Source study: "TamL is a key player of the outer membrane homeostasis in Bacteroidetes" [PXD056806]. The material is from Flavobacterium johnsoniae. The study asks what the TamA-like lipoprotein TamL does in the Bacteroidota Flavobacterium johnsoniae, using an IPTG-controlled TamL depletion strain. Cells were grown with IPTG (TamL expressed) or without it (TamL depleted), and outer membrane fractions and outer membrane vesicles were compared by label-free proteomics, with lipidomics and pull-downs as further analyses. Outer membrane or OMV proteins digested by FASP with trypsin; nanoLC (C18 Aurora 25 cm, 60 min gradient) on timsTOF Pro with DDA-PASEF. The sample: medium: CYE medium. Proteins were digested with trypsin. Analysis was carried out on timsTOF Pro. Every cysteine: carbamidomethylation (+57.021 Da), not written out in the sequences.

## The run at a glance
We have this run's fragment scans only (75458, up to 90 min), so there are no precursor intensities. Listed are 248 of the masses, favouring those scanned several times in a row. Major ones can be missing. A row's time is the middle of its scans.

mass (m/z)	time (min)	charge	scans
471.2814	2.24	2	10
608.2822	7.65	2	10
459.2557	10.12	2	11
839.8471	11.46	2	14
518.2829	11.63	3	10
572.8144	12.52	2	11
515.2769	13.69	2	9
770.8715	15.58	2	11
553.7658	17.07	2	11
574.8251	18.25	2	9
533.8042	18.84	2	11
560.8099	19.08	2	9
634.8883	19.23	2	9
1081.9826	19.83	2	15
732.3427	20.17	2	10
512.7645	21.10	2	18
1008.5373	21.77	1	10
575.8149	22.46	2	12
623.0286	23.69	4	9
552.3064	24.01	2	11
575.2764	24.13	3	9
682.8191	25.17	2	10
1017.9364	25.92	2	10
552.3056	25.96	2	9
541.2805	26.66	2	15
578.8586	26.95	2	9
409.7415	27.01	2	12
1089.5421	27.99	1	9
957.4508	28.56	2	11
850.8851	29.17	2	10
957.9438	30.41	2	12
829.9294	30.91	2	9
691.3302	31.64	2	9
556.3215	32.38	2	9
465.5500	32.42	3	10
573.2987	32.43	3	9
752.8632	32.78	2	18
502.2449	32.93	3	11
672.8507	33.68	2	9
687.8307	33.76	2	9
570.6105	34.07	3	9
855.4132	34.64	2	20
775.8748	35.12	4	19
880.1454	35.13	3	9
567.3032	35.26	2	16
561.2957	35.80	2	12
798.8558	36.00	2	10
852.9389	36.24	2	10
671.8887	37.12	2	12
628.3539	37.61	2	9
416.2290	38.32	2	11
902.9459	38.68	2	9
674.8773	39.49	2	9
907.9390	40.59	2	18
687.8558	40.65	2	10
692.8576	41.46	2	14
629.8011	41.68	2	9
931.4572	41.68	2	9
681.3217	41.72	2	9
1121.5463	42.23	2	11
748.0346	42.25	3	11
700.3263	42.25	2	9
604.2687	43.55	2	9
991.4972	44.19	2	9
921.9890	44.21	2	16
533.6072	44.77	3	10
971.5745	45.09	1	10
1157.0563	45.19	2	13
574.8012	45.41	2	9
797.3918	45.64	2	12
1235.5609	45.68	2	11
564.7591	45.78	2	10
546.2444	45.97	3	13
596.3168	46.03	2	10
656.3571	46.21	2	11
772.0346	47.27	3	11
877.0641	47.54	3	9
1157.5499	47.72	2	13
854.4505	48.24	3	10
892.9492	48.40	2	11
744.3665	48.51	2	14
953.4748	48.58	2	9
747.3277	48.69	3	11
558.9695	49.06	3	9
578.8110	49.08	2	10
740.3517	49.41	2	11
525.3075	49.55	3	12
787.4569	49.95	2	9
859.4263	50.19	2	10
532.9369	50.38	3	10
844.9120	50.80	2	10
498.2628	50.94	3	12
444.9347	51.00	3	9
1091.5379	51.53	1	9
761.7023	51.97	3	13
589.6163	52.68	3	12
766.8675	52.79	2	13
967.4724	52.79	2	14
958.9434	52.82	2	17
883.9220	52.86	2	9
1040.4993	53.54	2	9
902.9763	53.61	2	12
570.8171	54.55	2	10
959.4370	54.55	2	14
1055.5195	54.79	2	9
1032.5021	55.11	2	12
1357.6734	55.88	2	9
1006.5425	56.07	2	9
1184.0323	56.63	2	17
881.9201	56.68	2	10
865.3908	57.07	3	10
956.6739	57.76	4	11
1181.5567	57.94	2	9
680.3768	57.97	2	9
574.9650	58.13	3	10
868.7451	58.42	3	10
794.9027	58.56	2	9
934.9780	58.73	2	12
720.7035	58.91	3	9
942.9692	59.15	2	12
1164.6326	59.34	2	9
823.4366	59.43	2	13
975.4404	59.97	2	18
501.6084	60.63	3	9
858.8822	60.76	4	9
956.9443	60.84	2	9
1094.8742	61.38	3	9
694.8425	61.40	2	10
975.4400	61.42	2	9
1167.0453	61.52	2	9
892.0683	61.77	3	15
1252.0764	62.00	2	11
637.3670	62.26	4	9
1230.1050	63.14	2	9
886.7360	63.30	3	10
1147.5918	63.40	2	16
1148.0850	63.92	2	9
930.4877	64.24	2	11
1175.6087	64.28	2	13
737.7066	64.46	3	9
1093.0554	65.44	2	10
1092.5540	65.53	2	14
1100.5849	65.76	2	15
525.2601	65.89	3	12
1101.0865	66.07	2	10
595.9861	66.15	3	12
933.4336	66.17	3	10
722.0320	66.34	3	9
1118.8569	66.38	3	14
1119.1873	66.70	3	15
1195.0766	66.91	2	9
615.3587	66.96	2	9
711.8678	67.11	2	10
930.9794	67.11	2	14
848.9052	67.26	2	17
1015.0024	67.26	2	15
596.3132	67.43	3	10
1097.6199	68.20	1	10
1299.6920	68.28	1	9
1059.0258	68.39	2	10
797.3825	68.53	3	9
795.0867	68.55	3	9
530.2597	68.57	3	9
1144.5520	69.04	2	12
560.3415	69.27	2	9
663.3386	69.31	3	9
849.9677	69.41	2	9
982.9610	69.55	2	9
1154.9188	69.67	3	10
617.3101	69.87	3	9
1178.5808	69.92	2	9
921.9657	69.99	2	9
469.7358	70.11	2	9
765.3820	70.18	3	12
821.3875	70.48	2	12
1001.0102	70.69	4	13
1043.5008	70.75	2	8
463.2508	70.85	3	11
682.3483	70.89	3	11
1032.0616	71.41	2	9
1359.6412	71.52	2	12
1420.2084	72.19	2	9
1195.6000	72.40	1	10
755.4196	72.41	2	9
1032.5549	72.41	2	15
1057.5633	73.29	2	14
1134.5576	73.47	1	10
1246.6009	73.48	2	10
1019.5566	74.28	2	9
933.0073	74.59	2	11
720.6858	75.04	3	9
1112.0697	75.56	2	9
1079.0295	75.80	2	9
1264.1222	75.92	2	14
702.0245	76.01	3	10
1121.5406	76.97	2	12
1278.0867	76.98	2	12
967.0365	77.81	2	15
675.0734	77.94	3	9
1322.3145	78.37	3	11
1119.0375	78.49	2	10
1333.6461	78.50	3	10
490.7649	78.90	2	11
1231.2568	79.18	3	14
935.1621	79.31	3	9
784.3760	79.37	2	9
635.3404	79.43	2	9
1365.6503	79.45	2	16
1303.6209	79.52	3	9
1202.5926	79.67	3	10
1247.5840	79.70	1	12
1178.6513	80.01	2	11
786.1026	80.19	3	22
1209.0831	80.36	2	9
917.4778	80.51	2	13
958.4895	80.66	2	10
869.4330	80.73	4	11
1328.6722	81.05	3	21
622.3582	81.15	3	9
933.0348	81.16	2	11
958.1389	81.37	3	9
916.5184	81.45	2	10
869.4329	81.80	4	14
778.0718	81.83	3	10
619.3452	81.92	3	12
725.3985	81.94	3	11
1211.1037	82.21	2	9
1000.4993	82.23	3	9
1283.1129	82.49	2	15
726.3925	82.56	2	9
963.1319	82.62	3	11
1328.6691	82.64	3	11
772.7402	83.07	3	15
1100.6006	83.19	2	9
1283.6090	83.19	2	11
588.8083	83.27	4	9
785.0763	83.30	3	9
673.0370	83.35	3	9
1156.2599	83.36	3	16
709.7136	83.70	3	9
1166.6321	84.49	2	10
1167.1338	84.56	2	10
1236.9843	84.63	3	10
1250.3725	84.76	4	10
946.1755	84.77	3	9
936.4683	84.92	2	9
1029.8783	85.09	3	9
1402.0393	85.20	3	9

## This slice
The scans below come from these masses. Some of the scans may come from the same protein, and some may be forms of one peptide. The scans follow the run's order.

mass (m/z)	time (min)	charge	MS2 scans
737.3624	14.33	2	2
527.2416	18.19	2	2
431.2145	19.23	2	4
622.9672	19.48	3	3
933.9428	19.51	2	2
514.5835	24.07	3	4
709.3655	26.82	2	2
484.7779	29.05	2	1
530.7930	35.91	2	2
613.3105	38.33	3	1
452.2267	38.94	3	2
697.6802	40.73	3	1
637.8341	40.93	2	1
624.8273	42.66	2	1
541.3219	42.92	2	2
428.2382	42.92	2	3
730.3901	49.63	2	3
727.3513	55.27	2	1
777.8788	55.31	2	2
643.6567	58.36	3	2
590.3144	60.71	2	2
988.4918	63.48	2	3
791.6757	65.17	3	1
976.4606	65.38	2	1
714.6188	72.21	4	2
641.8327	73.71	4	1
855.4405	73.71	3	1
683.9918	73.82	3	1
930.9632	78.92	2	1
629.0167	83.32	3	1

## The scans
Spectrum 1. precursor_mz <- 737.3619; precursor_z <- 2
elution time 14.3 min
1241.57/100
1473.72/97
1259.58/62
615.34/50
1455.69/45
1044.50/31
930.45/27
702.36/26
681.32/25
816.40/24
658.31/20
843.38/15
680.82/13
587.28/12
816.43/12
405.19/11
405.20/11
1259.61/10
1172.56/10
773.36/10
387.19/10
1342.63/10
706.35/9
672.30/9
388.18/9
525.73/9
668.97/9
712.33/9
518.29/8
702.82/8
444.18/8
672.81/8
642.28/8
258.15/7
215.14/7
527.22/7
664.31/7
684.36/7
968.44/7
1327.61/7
Proposed peptides: {"ITSQNNNSPIEEK": "99%"}
Protein: Cytochrome oxidase maturation protein, cbb3-type (SAMN05444388_105280, A0A1M7BFC0)
Peak labels: y3 at 405.20, y4 at 518.29, y5 at 615.34, y6 at 702.36, y7 at 816.40, y8 at 930.45, y9 at 1044.50, y10 at 1172.56, y11 at 1259.58, y12^2 at 680.82, b2 at 215.14, b6 at 658.31, b12 at 1327.61, y2-18 at 258.15, y3-18 at 387.19, y6-18 at 684.36, y11-18 at 1241.57, y12-18 at 1342.63, y12-17^2 at 672.30, precursor at 1473.72

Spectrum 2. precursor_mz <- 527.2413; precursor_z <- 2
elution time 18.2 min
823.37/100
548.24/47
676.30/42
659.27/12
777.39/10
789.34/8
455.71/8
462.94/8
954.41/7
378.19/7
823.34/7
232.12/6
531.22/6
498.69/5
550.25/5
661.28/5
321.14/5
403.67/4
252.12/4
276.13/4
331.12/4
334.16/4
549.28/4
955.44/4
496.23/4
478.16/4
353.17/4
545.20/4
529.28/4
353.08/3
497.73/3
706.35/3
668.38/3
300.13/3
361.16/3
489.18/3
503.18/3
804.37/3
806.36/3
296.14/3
Proposed peptides: {"VMFQGNDSR": "99%"}
Protein: Glucosamine-6-phosphate deaminase (nagB, A5FAF3)
Peak labels: y5 at 548.24, y6 at 676.30, y7 at 823.37, y8 at 954.41, b3 at 378.19, y5-17 at 531.22, y6-17 at 659.27, y7-17^2 at 403.67, internal FQ at 276.13, internal QGN at 300.13

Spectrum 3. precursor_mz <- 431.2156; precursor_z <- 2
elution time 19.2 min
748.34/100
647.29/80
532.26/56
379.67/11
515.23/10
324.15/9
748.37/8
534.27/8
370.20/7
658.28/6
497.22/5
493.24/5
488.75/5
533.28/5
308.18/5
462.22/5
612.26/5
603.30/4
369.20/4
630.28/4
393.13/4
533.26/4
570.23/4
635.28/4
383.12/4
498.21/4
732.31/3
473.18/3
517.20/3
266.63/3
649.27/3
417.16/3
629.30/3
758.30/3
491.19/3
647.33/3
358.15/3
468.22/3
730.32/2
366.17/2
Proposed peptides: {"LTDYHGR": "99%"}
Protein: Uncharacterized protein (SAMN05444388_11023, A0A1M5SJM9)
Peak labels: y3 at 369.20, y4 at 532.26, y5 at 647.29, y5^2 at 324.15, y6 at 748.34, y4-17 at 515.23, internal TDYH at 517.20

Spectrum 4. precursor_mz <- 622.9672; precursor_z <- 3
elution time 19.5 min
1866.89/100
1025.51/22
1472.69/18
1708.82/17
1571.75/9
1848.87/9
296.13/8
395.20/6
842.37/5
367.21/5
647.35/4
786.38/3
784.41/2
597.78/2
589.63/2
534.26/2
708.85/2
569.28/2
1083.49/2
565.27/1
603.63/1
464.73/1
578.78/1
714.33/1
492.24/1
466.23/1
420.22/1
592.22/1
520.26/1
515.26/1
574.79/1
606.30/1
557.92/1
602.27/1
Proposed peptides: {"TGHVGFNEPGSHINSGTR": "99%"}
Protein: Glucosamine-6-phosphate deaminase (nagB, A5FAF3)
Peak labels: y4 at 420.22, y5 at 534.26, y6 at 647.35, y7 at 784.41, y9^2 at 464.73, y10 at 1025.51, y14 at 1472.69, y15 at 1571.75, y15^2 at 786.38, y16 at 1708.82, b3 at 296.13, b4 at 395.20, b8 at 842.37, b11 at 1083.49, y11-17^2 at 569.28, b12-17^2 at 602.27, a4 at 367.21, precursor at 1866.89

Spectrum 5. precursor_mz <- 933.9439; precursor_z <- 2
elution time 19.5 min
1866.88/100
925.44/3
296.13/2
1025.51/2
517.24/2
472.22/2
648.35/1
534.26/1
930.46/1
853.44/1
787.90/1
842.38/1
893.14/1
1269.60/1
Same neutral mass as scan 4, in a different charge state and at about the same time. Shared peaks include that scan's b3, b8, y5 and y10.
Proposed peptides: {"TGHVGFNEPGSHINSGTR": "60%", "something else": "40%"}
Protein: Glucosamine-6-phosphate deaminase (nagB, A5FAF3), if the peptide is right
Peak labels: y5 at 534.26, y10 at 1025.51, b3 at 296.13, b8 at 842.38, y5-17 at 517.24, y8-18 at 853.44, precursor-17^2 at 925.44, precursor at 1866.88

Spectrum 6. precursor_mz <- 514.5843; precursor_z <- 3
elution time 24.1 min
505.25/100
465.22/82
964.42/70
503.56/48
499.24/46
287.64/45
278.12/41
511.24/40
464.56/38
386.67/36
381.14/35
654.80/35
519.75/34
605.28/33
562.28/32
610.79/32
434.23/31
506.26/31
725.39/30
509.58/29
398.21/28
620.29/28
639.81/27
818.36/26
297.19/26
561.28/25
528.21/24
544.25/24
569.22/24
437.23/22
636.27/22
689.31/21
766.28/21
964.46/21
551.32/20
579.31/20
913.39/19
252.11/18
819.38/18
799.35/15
Proposed peptides: {"NHNVIFE[-18.0106]NSAEASK": "75%", "NHNVIFENS[-18.0106]AEASK": "5%", "something else": "20%"}
Protein: Glucosamine-6-phosphate deaminase (nagB, A5FAF3), if the peptide is right
Peak labels (best match): y4 at 434.23, y9 at 964.42, b2 at 252.11, b4 at 465.22, b6 at 725.39, b12^2 at 654.80, y6-18^2 at 287.64, y7-17 at 689.31, y8-18 at 799.35, b5-17 at 561.28, b7-17 at 819.38

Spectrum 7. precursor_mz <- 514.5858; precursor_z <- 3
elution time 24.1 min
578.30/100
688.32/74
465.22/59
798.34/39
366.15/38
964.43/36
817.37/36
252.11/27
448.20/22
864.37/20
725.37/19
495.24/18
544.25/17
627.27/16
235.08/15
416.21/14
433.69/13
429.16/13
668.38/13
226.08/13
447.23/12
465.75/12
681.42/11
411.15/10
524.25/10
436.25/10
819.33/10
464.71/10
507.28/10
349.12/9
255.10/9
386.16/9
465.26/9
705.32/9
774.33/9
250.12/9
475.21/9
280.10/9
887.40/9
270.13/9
Proposed peptides: {"NHNVIFENSAEAS[-18.0106]K": "40%", "NHNVIFENSAE[-18.0106]ASK": "25%", "NHNVIFENS[-18.0106]AEASK": "25%"}
Protein: Glucosamine-6-phosphate deaminase (nagB, A5FAF3)
Peak labels (best match): y7 at 688.32, y8 at 817.37, y9 at 964.43, b2 at 252.11, b3 at 366.15, b4 at 465.22, b5 at 578.30, b6 at 725.37, b2-17 at 235.08, b3-17 at 349.12, b4-17 at 448.20

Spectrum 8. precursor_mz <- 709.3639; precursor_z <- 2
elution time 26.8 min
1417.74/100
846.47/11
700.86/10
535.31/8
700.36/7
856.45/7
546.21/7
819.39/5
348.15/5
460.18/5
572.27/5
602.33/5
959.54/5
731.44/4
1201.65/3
Proposed peptides: {"SENQIDSLEVRK": "90%"}
Protein: Glucosamine-6-phosphate deaminase (nagB, A5FAF3)
Peak labels: y6 at 731.44, y7 at 846.47, y8 at 959.54, y10 at 1201.65, b5 at 572.27, y9-18^2 at 535.31, precursor-18^2 at 700.36, precursor-17^2 at 700.86

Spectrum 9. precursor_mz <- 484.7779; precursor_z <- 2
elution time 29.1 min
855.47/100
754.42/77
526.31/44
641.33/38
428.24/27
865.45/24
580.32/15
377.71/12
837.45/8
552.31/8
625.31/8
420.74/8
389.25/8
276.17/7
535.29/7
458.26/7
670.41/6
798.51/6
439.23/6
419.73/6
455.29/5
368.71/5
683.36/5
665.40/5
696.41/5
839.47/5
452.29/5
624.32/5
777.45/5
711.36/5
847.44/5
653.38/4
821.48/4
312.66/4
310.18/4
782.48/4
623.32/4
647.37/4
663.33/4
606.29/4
Proposed peptides: {"ITLDHITR": "95%", "ITLDHLTR": "5%"}
Protein: Glucosamine-6-phosphate deaminase (nagB, A5FAF3)
Peak labels (best match): y2 at 276.17, y3 at 389.25, y4 at 526.31, y5 at 641.33, y6 at 754.42, y6^2 at 377.71, y7 at 855.47, y7^2 at 428.24, b5 at 580.32, y5-18 at 623.32, y5-17^2 at 312.66, y6-18^2 at 368.71, y7-18 at 837.45, a5 at 552.31

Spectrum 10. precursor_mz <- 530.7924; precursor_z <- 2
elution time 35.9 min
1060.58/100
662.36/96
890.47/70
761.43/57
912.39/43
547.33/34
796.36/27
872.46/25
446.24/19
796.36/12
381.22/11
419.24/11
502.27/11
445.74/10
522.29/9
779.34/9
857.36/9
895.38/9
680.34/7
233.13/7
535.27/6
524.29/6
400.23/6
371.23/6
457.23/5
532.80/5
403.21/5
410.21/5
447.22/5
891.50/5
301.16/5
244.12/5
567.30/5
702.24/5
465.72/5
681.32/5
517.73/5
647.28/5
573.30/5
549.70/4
Proposed peptides: {"GIEVDKFPR": "99%"}
Protein: Aspartate--tRNA ligase (aspS, A5FKJ2)
Peak labels: y3 at 419.24, y4 at 547.33, y5 at 662.36, y6 at 761.43, y6^2 at 381.22, y7 at 890.47, y7^2 at 445.74, y8^2 at 502.27, y7-18 at 872.46, precursor at 1060.58

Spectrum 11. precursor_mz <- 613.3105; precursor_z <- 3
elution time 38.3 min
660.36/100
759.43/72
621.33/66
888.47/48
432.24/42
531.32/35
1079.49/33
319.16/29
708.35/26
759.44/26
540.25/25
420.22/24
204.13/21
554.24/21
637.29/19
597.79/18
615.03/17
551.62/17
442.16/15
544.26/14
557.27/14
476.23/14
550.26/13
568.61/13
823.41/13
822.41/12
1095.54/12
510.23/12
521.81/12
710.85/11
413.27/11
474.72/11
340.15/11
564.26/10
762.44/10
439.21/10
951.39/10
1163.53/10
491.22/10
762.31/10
Proposed peptides: {"LKDTYSNQEVEVIDGK": "99%"}
Protein: Candidate alpha glycosidase Glycoside hydrolase family 13 (Fjoh_1398, A5FK35)
Peak labels: y2 at 204.13, y3 at 319.16, y4 at 432.24, y5 at 531.32, y6 at 660.36, y7 at 759.43, y8 at 888.47, b5 at 621.33, b6 at 708.35, b7 at 822.41, b9 at 1079.49, b9^2 at 540.25, y10-17^2 at 557.27, b7 M+1 at 823.41

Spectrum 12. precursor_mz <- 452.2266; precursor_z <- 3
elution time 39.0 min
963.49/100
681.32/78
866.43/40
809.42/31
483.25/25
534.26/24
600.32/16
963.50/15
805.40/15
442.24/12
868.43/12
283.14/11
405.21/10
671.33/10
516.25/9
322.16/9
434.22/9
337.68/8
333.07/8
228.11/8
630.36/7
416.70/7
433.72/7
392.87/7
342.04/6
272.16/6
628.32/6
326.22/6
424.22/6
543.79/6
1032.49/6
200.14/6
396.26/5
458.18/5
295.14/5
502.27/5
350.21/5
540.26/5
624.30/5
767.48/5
Proposed peptides: {"YDIPGKFEETR": "99%"}
Protein: Glucosamine-6-phosphate deaminase (nagB, A5FAF3)
Peak labels: y3 at 405.21, y4 at 534.26, y5 at 681.32, y6 at 809.42, y7 at 866.43, y7^2 at 433.72, y8 at 963.49, b6^2 at 337.68, b9^2 at 540.26, y4-18 at 516.25

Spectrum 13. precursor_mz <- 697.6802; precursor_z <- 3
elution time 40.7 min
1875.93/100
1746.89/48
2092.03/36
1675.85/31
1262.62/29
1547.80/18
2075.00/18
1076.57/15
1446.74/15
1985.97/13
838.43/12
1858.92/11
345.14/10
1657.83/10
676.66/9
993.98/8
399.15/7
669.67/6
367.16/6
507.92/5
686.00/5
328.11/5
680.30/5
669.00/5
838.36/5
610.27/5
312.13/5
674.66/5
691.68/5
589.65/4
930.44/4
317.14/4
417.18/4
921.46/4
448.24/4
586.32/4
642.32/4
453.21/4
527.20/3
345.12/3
Proposed peptides: {"SQEAQTALADLKDNSAATEK": "90%"}
Protein: Hypothetical lipoprotein (Fjoh_5000, A5F9X2)
Peak labels: y4 at 448.24, y10 at 1076.57, y12 at 1262.62, y14 at 1446.74, y15 at 1547.80, y16 at 1675.85, y16^2 at 838.43, y17 at 1746.89, y18 at 1875.93, b3 at 345.14, y16-18 at 1657.83, y18-17 at 1858.92, y19-18 at 1985.97, y19-17^2 at 993.98, b3-17 at 328.11, b4-17 at 399.15, b5-17 at 527.20, a3 at 317.14, precursor-18^3 at 691.68

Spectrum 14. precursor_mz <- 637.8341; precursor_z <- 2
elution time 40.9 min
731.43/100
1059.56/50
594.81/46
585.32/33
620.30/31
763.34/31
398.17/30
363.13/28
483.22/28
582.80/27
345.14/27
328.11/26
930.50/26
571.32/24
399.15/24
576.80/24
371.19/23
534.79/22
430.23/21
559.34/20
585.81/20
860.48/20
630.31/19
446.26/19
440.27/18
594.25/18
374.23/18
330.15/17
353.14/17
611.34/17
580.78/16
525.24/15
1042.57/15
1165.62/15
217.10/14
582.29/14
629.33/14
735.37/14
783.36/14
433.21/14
Compared with scan 13, this peptide measures about 816.37 Da lighter. The peaks in common include that scan's b3. Moved by the same mass: scan 13's y12 to 446.26 (y4 here), y15 to 731.43 (y7 here), y17 to 930.50 (y9 here), y18 to 1059.56 (y10 here).
Proposed peptides: {"SQEAQTALADLK": "90%"}
Protein: Hypothetical lipoprotein (Fjoh_5000, A5F9X2)
Peak labels: y4 at 446.26, y5 at 559.34, y7 at 731.43, y9 at 930.50, y10 at 1059.56, b3 at 345.14, y11-18^2 at 585.32, y11-17^2 at 585.81, b3-17 at 328.11, b4-18 at 398.17, b4-17 at 399.15, precursor-17^2 at 629.33, internal ALAD at 371.19

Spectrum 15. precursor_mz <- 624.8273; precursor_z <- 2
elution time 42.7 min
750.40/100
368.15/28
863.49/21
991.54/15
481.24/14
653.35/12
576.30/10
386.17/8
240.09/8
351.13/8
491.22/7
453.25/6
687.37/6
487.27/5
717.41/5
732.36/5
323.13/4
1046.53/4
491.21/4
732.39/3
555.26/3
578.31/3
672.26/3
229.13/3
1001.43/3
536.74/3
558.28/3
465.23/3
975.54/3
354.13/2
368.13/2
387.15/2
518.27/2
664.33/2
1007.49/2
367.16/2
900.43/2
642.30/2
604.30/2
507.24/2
Proposed peptides: {"EQQIPYTEIK": "90%"}
Protein: Ribosome maturation factor RimP (rimP, A0A1M5G7N2)
Peak labels: y5 at 653.35, y6 at 750.40, y7 at 863.49, y8 at 991.54, b3 at 386.17, y6-18 at 732.39, b3-18 at 368.15, b4-18 at 481.24

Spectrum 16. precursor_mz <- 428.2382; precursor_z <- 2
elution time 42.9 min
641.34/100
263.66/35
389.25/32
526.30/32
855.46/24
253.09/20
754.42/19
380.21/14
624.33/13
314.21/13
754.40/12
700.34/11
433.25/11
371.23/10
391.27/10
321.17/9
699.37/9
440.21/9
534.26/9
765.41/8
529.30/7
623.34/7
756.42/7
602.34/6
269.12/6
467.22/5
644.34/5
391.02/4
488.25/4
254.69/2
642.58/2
Against scan 9, this peptide measures about 113.08 Da lighter. Shared peaks include scan 9's y3, y4, y5 and y6. Moved by the same mass, divided by the ion's charge: scan 9's y6^2 to 321.17 (y5^2 here).
Proposed peptides: {"TLDHITR": "90%"}
Protein: Glucosamine-6-phosphate deaminase (nagB, A5FAF3)
Peak labels: y3 at 389.25, y4 at 526.30, y4^2 at 263.66, y5 at 641.34, y5^2 at 321.17, y6 at 754.42, b4 at 467.22, y3-18 at 371.23, precursor at 855.46, internal DH at 253.09

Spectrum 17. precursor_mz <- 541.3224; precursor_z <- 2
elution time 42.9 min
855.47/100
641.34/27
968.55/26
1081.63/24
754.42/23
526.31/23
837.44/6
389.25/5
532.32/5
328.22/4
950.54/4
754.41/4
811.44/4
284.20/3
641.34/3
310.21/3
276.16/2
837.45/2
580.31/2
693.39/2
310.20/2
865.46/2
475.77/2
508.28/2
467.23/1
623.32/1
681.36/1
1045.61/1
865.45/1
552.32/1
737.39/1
Compared with scan 9, the neutral mass is about 113.09 Da heavier. Shared peaks include scan 9's y2, y3, y4, y5, y6 and y7.
Proposed peptides: {"IITLDHITR": "99%"}
Protein: Glucosamine-6-phosphate deaminase (nagB, A5FAF3)
Peak labels: y2 at 276.16, y3 at 389.25, y4 at 526.31, y5 at 641.34, y6 at 754.42, y7 at 855.47, y8 at 968.55, b3 at 328.22, b6 at 693.39, y5-18 at 623.32, y6-17 at 737.39, y7-18 at 837.45, y8-18 at 950.54, y8-18^2 at 475.77, b3-18 at 310.21, precursor-18^2 at 532.32, precursor at 1081.63, internal TLDH at 467.23

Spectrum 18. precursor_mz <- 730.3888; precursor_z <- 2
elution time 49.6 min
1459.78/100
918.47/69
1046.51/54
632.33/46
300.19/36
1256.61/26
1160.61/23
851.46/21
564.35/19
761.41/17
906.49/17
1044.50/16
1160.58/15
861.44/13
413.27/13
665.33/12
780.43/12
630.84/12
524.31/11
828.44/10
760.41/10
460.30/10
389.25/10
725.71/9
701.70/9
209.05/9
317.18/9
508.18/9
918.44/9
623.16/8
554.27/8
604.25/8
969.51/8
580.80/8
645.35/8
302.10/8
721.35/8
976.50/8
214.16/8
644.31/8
Proposed peptides: {"SLVIEGTQGDATLR": "99%"}
Protein: Candidate alpha glycosidase Glycoside hydrolase family 13 (Fjoh_1398, A5FK35)
Peak labels: y3 at 389.25, y6 at 632.33, y8 at 861.44, y9 at 918.47, y11 at 1160.58, y11^2 at 580.80, b3 at 300.19, b4 at 413.27, b8 at 828.44, b5-18 at 524.31, precursor at 1459.78

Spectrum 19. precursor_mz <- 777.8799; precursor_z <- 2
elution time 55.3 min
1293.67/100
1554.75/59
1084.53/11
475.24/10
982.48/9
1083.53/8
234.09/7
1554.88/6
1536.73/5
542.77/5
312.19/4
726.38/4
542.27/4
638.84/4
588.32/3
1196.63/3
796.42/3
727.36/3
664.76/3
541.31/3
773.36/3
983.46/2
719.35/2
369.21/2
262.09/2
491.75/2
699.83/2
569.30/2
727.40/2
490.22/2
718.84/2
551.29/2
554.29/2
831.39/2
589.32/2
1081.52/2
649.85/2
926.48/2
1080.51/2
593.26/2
Proposed peptides: {"TCPITGEAHLYHR": "99%"}
Protein: Large ribosomal subunit protein bL32 (rpmF, A5FM90)
Peak labels: y3 at 475.24, y4 at 588.32, y6 at 796.42, y8 at 982.48, y8^2 at 491.75, y9 at 1083.53, y9^2 at 542.27, y10 at 1196.63, y11 at 1293.67, y12^2 at 727.36, b2 at 262.09, b10 at 1080.51, y12-17^2 at 718.84, a2 at 234.09, precursor at 1554.75, internal PIT at 312.19, internal PITG at 369.21, y9^2 M+1 at 542.77, b10 M+1 at 1081.52, y9 M+1 at 1084.53

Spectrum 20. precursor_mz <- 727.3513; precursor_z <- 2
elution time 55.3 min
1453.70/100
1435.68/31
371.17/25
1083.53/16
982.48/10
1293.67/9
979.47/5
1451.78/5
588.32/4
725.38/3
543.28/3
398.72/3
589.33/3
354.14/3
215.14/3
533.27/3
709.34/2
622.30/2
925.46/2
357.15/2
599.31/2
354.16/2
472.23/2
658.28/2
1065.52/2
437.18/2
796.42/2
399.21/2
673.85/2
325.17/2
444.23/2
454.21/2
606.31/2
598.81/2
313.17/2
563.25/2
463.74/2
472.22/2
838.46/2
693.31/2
Relative to scan 19, the neutral mass is about 101.06 Da lighter. Shared peaks include that scan's y4, y6, y8, y9 and y11. Shifted by that mass: that scan's b10 to 979.47 (b9 here).
Proposed peptides: {"CPITGEAHLYHR": "99%"}
Protein: Large ribosomal subunit protein bL32 (rpmF, A5FM90)
Peak labels: y4 at 588.32, y5 at 725.38, y6 at 796.42, y6^2 at 398.72, y7 at 925.46, y8 at 982.48, y9 at 1083.53, y10^2 at 598.81, y11 at 1293.67, b3 at 371.17, b4 at 472.22, b6 at 658.28, b9 at 979.47, y9-18 at 1065.52, y9-18^2 at 533.27, b4-18 at 454.21, precursor at 1453.70, y10^2 M+1 at 599.31

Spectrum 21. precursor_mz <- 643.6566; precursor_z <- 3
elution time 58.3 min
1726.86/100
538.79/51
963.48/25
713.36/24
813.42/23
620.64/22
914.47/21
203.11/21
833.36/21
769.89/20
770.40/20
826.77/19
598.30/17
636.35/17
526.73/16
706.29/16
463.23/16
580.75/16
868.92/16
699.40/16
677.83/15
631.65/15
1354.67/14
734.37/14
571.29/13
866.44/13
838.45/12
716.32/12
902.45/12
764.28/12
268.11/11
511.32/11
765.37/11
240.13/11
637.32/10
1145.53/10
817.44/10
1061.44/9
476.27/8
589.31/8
Proposed peptides: {"TTTSLAYDIPGKFEETR": "99%"}
Protein: Glucosamine-6-phosphate deaminase (nagB, A5FAF3)
Peak labels: y7 at 866.44, y8 at 963.48, y9^2 at 538.79, y11 at 1354.67, y11^2 at 677.83, y12^2 at 713.36, y13^2 at 769.89, y14^2 at 813.42, y15 at 1726.86, y16^2 at 914.47, b2 at 203.11, b16-18^2 at 868.92

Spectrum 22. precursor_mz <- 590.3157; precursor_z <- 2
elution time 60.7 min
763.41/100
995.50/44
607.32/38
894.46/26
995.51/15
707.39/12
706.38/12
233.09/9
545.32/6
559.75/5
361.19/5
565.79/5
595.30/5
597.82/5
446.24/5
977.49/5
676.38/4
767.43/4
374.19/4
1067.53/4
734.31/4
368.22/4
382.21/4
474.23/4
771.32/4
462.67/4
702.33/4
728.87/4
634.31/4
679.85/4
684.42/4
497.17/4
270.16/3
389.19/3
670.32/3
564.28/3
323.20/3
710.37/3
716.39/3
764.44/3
Proposed peptides: {"AITMGVSTIMR": "99%"}
Protein: Glucosamine-6-phosphate deaminase (nagB, A5FAF3)
Peak labels: y5 at 607.32, y6 at 706.38, y7 at 763.41, y7^2 at 382.21, y8 at 894.46, y9 at 995.50, b5 at 474.23, y9-18 at 977.49, a5 at 446.24, internal TM at 233.09

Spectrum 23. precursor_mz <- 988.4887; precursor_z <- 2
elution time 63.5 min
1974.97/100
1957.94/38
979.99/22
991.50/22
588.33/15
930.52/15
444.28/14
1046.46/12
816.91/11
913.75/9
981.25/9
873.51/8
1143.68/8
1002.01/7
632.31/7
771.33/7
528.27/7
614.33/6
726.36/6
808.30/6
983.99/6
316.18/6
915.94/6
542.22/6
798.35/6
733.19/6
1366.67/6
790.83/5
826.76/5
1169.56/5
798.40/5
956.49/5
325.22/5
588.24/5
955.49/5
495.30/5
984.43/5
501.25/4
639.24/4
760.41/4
Proposed peptides: {"QTNNESCVLGLATGSSPIK": "90%"}
Protein: Glucosamine-6-phosphate deaminase (nagB, A5FAF3)
Peak labels: y4 at 444.28, y6 at 588.33, y8 at 760.41, y9 at 873.51, y10 at 930.52, y16^2 at 816.91, b9 at 1046.46, y18-17^2 at 915.94, precursor-17^2 at 979.99

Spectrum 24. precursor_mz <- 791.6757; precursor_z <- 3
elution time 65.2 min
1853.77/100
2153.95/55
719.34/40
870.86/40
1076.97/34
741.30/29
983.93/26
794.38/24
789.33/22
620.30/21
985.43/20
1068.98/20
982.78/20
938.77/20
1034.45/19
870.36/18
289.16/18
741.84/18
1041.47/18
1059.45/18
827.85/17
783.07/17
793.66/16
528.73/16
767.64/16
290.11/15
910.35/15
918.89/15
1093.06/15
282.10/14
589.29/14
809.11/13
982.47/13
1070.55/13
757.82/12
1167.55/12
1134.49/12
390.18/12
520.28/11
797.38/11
Proposed peptides: {"GYSVLNYMSSHDDGQPFDANR": "90%"}
Protein: Candidate alpha glycosidase Glycoside hydrolase family 13 (Fjoh_1398, A5FK35)
Peak labels: y2 at 289.16, y6 at 719.34, y10 at 1134.49, y15^2 at 870.36, y16 at 1853.77, y17^2 at 983.93, y19^2 at 1076.97, b5 at 520.28, b7 at 797.38, b15^2 at 827.85, b3-18 at 290.11

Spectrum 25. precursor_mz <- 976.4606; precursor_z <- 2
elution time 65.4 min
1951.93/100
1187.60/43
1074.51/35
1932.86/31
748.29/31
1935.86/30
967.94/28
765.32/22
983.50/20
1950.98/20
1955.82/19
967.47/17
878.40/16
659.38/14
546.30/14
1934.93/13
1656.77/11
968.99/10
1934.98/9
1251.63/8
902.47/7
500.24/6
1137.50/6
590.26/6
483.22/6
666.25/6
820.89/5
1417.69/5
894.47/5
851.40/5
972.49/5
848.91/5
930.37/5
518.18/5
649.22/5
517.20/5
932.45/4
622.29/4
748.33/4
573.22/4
Proposed peptides: {"ANAYDMVLN[+0.9840]GNEIGGGSIR": "85%", "something else": "15%"}
Protein: Aspartate--tRNA ligase (aspS, A5FKJ2)
Peak labels: y6 at 546.30, y7 at 659.38, y9 at 902.47, y11 at 1074.51, y12 at 1187.60, y14 at 1417.69, b6 at 666.25, b7 at 765.32, b8 at 878.40, b5-18 at 517.20, b5-17 at 518.18, b6-17 at 649.22, b7-17 at 748.29, precursor-18^2 at 967.47, precursor-17^2 at 967.94

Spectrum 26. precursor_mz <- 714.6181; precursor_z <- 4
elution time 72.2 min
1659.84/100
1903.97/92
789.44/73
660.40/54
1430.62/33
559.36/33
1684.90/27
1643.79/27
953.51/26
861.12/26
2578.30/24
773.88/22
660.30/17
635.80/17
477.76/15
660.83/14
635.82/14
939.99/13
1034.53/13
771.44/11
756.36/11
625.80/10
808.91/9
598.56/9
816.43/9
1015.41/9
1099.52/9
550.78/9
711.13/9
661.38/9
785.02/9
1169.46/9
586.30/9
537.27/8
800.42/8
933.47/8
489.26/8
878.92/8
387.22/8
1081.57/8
Proposed peptides: {"YIGLKDENTHFLDLPFYETGQVKK": "90%"}
Protein: Glucosamine-6-phosphate deaminase (nagB, A5FAF3)
Peak labels: y5 at 559.36, y6 at 660.40, y7 at 789.44, y14 at 1684.90, b8 at 933.47, b9 at 1034.53, b10^2 at 586.30, b13^2 at 773.88, b14 at 1659.84, b16 at 1903.97, y7-18 at 771.44, y9-18 at 1081.57

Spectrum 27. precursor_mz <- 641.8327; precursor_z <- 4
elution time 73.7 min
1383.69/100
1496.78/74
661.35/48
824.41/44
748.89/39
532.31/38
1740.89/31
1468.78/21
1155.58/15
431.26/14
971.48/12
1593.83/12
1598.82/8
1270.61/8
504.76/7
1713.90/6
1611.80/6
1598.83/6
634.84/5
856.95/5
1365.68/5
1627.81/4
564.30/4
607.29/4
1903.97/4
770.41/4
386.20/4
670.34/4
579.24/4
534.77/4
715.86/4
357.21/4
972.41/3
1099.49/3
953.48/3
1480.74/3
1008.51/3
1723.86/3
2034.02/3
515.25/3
Proposed peptides: {"IGLKDENTHFLDLPFYETGQVK": "99%"}
Protein: Glucosamine-6-phosphate deaminase (nagB, A5FAF3)
Peak labels: y4 at 431.26, y5 at 532.31, y6 at 661.35, y7 at 824.41, y8 at 971.48, y9^2 at 534.77, b9 at 1008.51, b9^2 at 504.76, b10 at 1155.58, b11^2 at 634.84, b12 at 1383.69, b13 at 1496.78, b13^2 at 748.89, b14 at 1593.83, b15 at 1740.89, b16 at 1903.97, y3-17 at 357.21, b12-18 at 1365.68, b15-17 at 1723.86, a13 at 1468.78

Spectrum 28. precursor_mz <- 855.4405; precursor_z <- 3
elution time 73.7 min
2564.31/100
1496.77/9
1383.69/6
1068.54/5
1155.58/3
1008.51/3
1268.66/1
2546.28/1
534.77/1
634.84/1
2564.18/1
The same neutral mass as scan 27, in a different charge state and at about the same time. Recurring here: scan 27's b9, b10, b11^2, b12, b13 and y9^2.
Proposed peptides: {"IGLKDENTHFLDLPFYETGQVK": "60%", "something else": "40%"}
Protein: Glucosamine-6-phosphate deaminase (nagB, A5FAF3), if the peptide is right
Peak labels: y9 at 1068.54, y9^2 at 534.77, b9 at 1008.51, b10 at 1155.58, b11 at 1268.66, b11^2 at 634.84, b12 at 1383.69, b13 at 1496.77, precursor at 2564.31

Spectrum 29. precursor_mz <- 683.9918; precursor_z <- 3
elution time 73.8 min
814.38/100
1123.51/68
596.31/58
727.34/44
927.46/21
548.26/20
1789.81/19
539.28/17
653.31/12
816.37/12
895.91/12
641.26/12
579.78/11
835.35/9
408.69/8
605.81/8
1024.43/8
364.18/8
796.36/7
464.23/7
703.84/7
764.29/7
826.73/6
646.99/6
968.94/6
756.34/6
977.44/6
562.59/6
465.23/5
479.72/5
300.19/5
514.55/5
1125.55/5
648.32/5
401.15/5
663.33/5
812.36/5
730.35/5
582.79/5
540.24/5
Proposed peptides: {"LFSPHPDDDVISMGGTFSK": "90%"}
Protein: Glucosamine-6-phosphate deaminase (nagB, A5FAF3)
Peak labels: y5 at 539.28, y6 at 596.31, y7 at 727.34, y7^2 at 364.18, y8 at 814.38, y9 at 927.46, y9^2 at 464.23, y17 at 1789.81, y18^2 at 968.94, b9 at 1024.43, b10 at 1123.51, b14^2 at 756.34, y4-17 at 465.23, y8-18 at 796.36, b12-18^2 at 653.31

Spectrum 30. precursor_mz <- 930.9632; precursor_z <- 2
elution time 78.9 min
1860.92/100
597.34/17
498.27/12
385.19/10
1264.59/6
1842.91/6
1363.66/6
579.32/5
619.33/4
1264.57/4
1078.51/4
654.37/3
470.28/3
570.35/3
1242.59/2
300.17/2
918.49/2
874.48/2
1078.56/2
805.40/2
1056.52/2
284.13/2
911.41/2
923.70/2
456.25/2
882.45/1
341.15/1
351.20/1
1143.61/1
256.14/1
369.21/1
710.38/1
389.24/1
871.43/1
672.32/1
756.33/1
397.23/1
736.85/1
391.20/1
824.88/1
Proposed peptides: {"TPWLVGECIWTEELK": "99%"}
Protein: Glucosamine-6-phosphate deaminase (nagB, A5FAF3)
Peak labels: y3 at 389.24, y5 at 619.33, y6 at 805.40, y7 at 918.49, y8 at 1078.51, y10 at 1264.59, y11 at 1363.66, b3 at 385.19, b4 at 498.27, b5 at 597.34, b6 at 654.37, b9 at 1056.52, b10 at 1242.59, y14-18^2 at 871.43, b5-18 at 579.32, a4 at 470.28, precursor at 1860.92

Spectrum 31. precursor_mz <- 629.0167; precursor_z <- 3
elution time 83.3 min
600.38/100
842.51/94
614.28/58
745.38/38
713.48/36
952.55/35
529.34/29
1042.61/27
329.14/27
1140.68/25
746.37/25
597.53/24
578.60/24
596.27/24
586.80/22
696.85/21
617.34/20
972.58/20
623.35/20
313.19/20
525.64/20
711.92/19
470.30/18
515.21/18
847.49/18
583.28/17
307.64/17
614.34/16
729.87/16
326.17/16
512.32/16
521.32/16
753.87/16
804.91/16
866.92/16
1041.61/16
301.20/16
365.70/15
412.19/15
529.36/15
Proposed peptides: {"SSAEASVIVAQEIAQLIR": "90%"}
Protein: a variant or close relative of Glucosamine-6-phosphate deaminase (nagB, A5FAF3)
Peak labels: y4 at 529.34, y5 at 600.38, y7 at 842.51, y9 at 1041.61, y10 at 1140.68, b8 at 745.38, y4-17 at 512.32, y8-18 at 952.55, y13-17^2 at 711.92, y16-17^2 at 847.49, b6-18 at 515.21, b7-18 at 614.28, precursor-17^3 at 623.35, internal IAQ at 313.19, internal AQE at 329.14

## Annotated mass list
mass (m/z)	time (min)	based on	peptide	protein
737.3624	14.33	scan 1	ITSQNNNSPIEEK	Cytochrome oxidase maturation protein, cbb3-type (A0A1M7BFC0)
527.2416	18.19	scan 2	VMFQGNDSR	nagB
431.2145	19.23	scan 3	LTDYHGR	Uncharacterized protein (A0A1M5SJM9)
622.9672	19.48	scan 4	TGHVGFNEPGSHINSGTR	nagB
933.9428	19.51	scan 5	TGHVGFNEPGSHINSGTR (uncertain)	nagB, if the peptide is right
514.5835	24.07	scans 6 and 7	NHNVIFE[-18.0106]NSAEASK (uncertain)	nagB, if the peptide is right
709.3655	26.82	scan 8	SENQIDSLEVRK	nagB
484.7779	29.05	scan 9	ITLDHITR	nagB
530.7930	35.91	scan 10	GIEVDKFPR	aspS
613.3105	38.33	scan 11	LKDTYSNQEVEVIDGK	Candidate alpha glycosidase Glycoside hydrolase family 13 (A5FK35)
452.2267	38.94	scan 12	YDIPGKFEETR	nagB
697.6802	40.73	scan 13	SQEAQTALADLKDNSAATEK	Hypothetical lipoprotein (A5F9X2)
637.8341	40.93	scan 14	SQEAQTALADLK	Hypothetical lipoprotein (A5F9X2)
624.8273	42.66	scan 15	EQQIPYTEIK	rimP
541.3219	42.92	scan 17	IITLDHITR	nagB
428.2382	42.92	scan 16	TLDHITR	nagB
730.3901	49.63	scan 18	SLVIEGTQGDATLR	Candidate alpha glycosidase Glycoside hydrolase family 13 (A5FK35)
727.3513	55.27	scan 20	CPITGEAHLYHR	rpmF
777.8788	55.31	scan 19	TCPITGEAHLYHR	rpmF
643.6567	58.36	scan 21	TTTSLAYDIPGKFEETR	nagB
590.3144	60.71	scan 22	AITMGVSTIMR	nagB
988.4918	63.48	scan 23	QTNNESCVLGLATGSSPIK	nagB
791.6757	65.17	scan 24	GYSVLNYMSSHDDGQPFDANR	Candidate alpha glycosidase Glycoside hydrolase family 13 (A5FK35)
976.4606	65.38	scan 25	ANAYDMVLN[+0.9840]GNEIGGGSIR	aspS
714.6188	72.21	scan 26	YIGLKDENTHFLDLPFYETGQVKK	nagB
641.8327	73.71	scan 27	IGLKDENTHFLDLPFYETGQVK	nagB
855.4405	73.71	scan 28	IGLKDENTHFLDLPFYETGQVK (uncertain)	nagB, if the peptide is right
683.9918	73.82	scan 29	LFSPHPDDDVISMGGTFSK	nagB
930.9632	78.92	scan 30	TPWLVGECIWTEELK	nagB
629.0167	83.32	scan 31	SSAEASVIVAQEIAQLIR	a variant or close relative of nagB

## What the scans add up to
- Scans 2, 4, 7, 8, 9, 12, 16, 17, 21, 22, 23, 26, 27, 29, 30 and 31: 16 peptides of Glucosamine-6-phosphate deaminase (nagB, A5FAF3) or of its close relatives. Scans 5, 6 and 28 may belong here too.
- Scans 10 and 25: 2 peptides of Aspartate--tRNA ligase (aspS, A5FKJ2). These scans cover residues 264-272 and 468-486 of its 583 residues.
- Scans 11, 18 and 24: 3 peptides of Candidate alpha glycosidase Glycoside hydrolase family 13 (Fjoh_1398, A5FK35). These scans cover residues 375-395, 423-436 and 523-538 of its 553 residues.
- Scans 13 and 14: 2 peptides of Hypothetical lipoprotein (Fjoh_5000, A5F9X2). These scans cover residues 65-84 of its 219 residues.
- Scans 19 and 20: 2 peptides of Large ribosomal subunit protein bL32 (rpmF, A5FM90). These scans cover residues 29-41 of its 64 residues.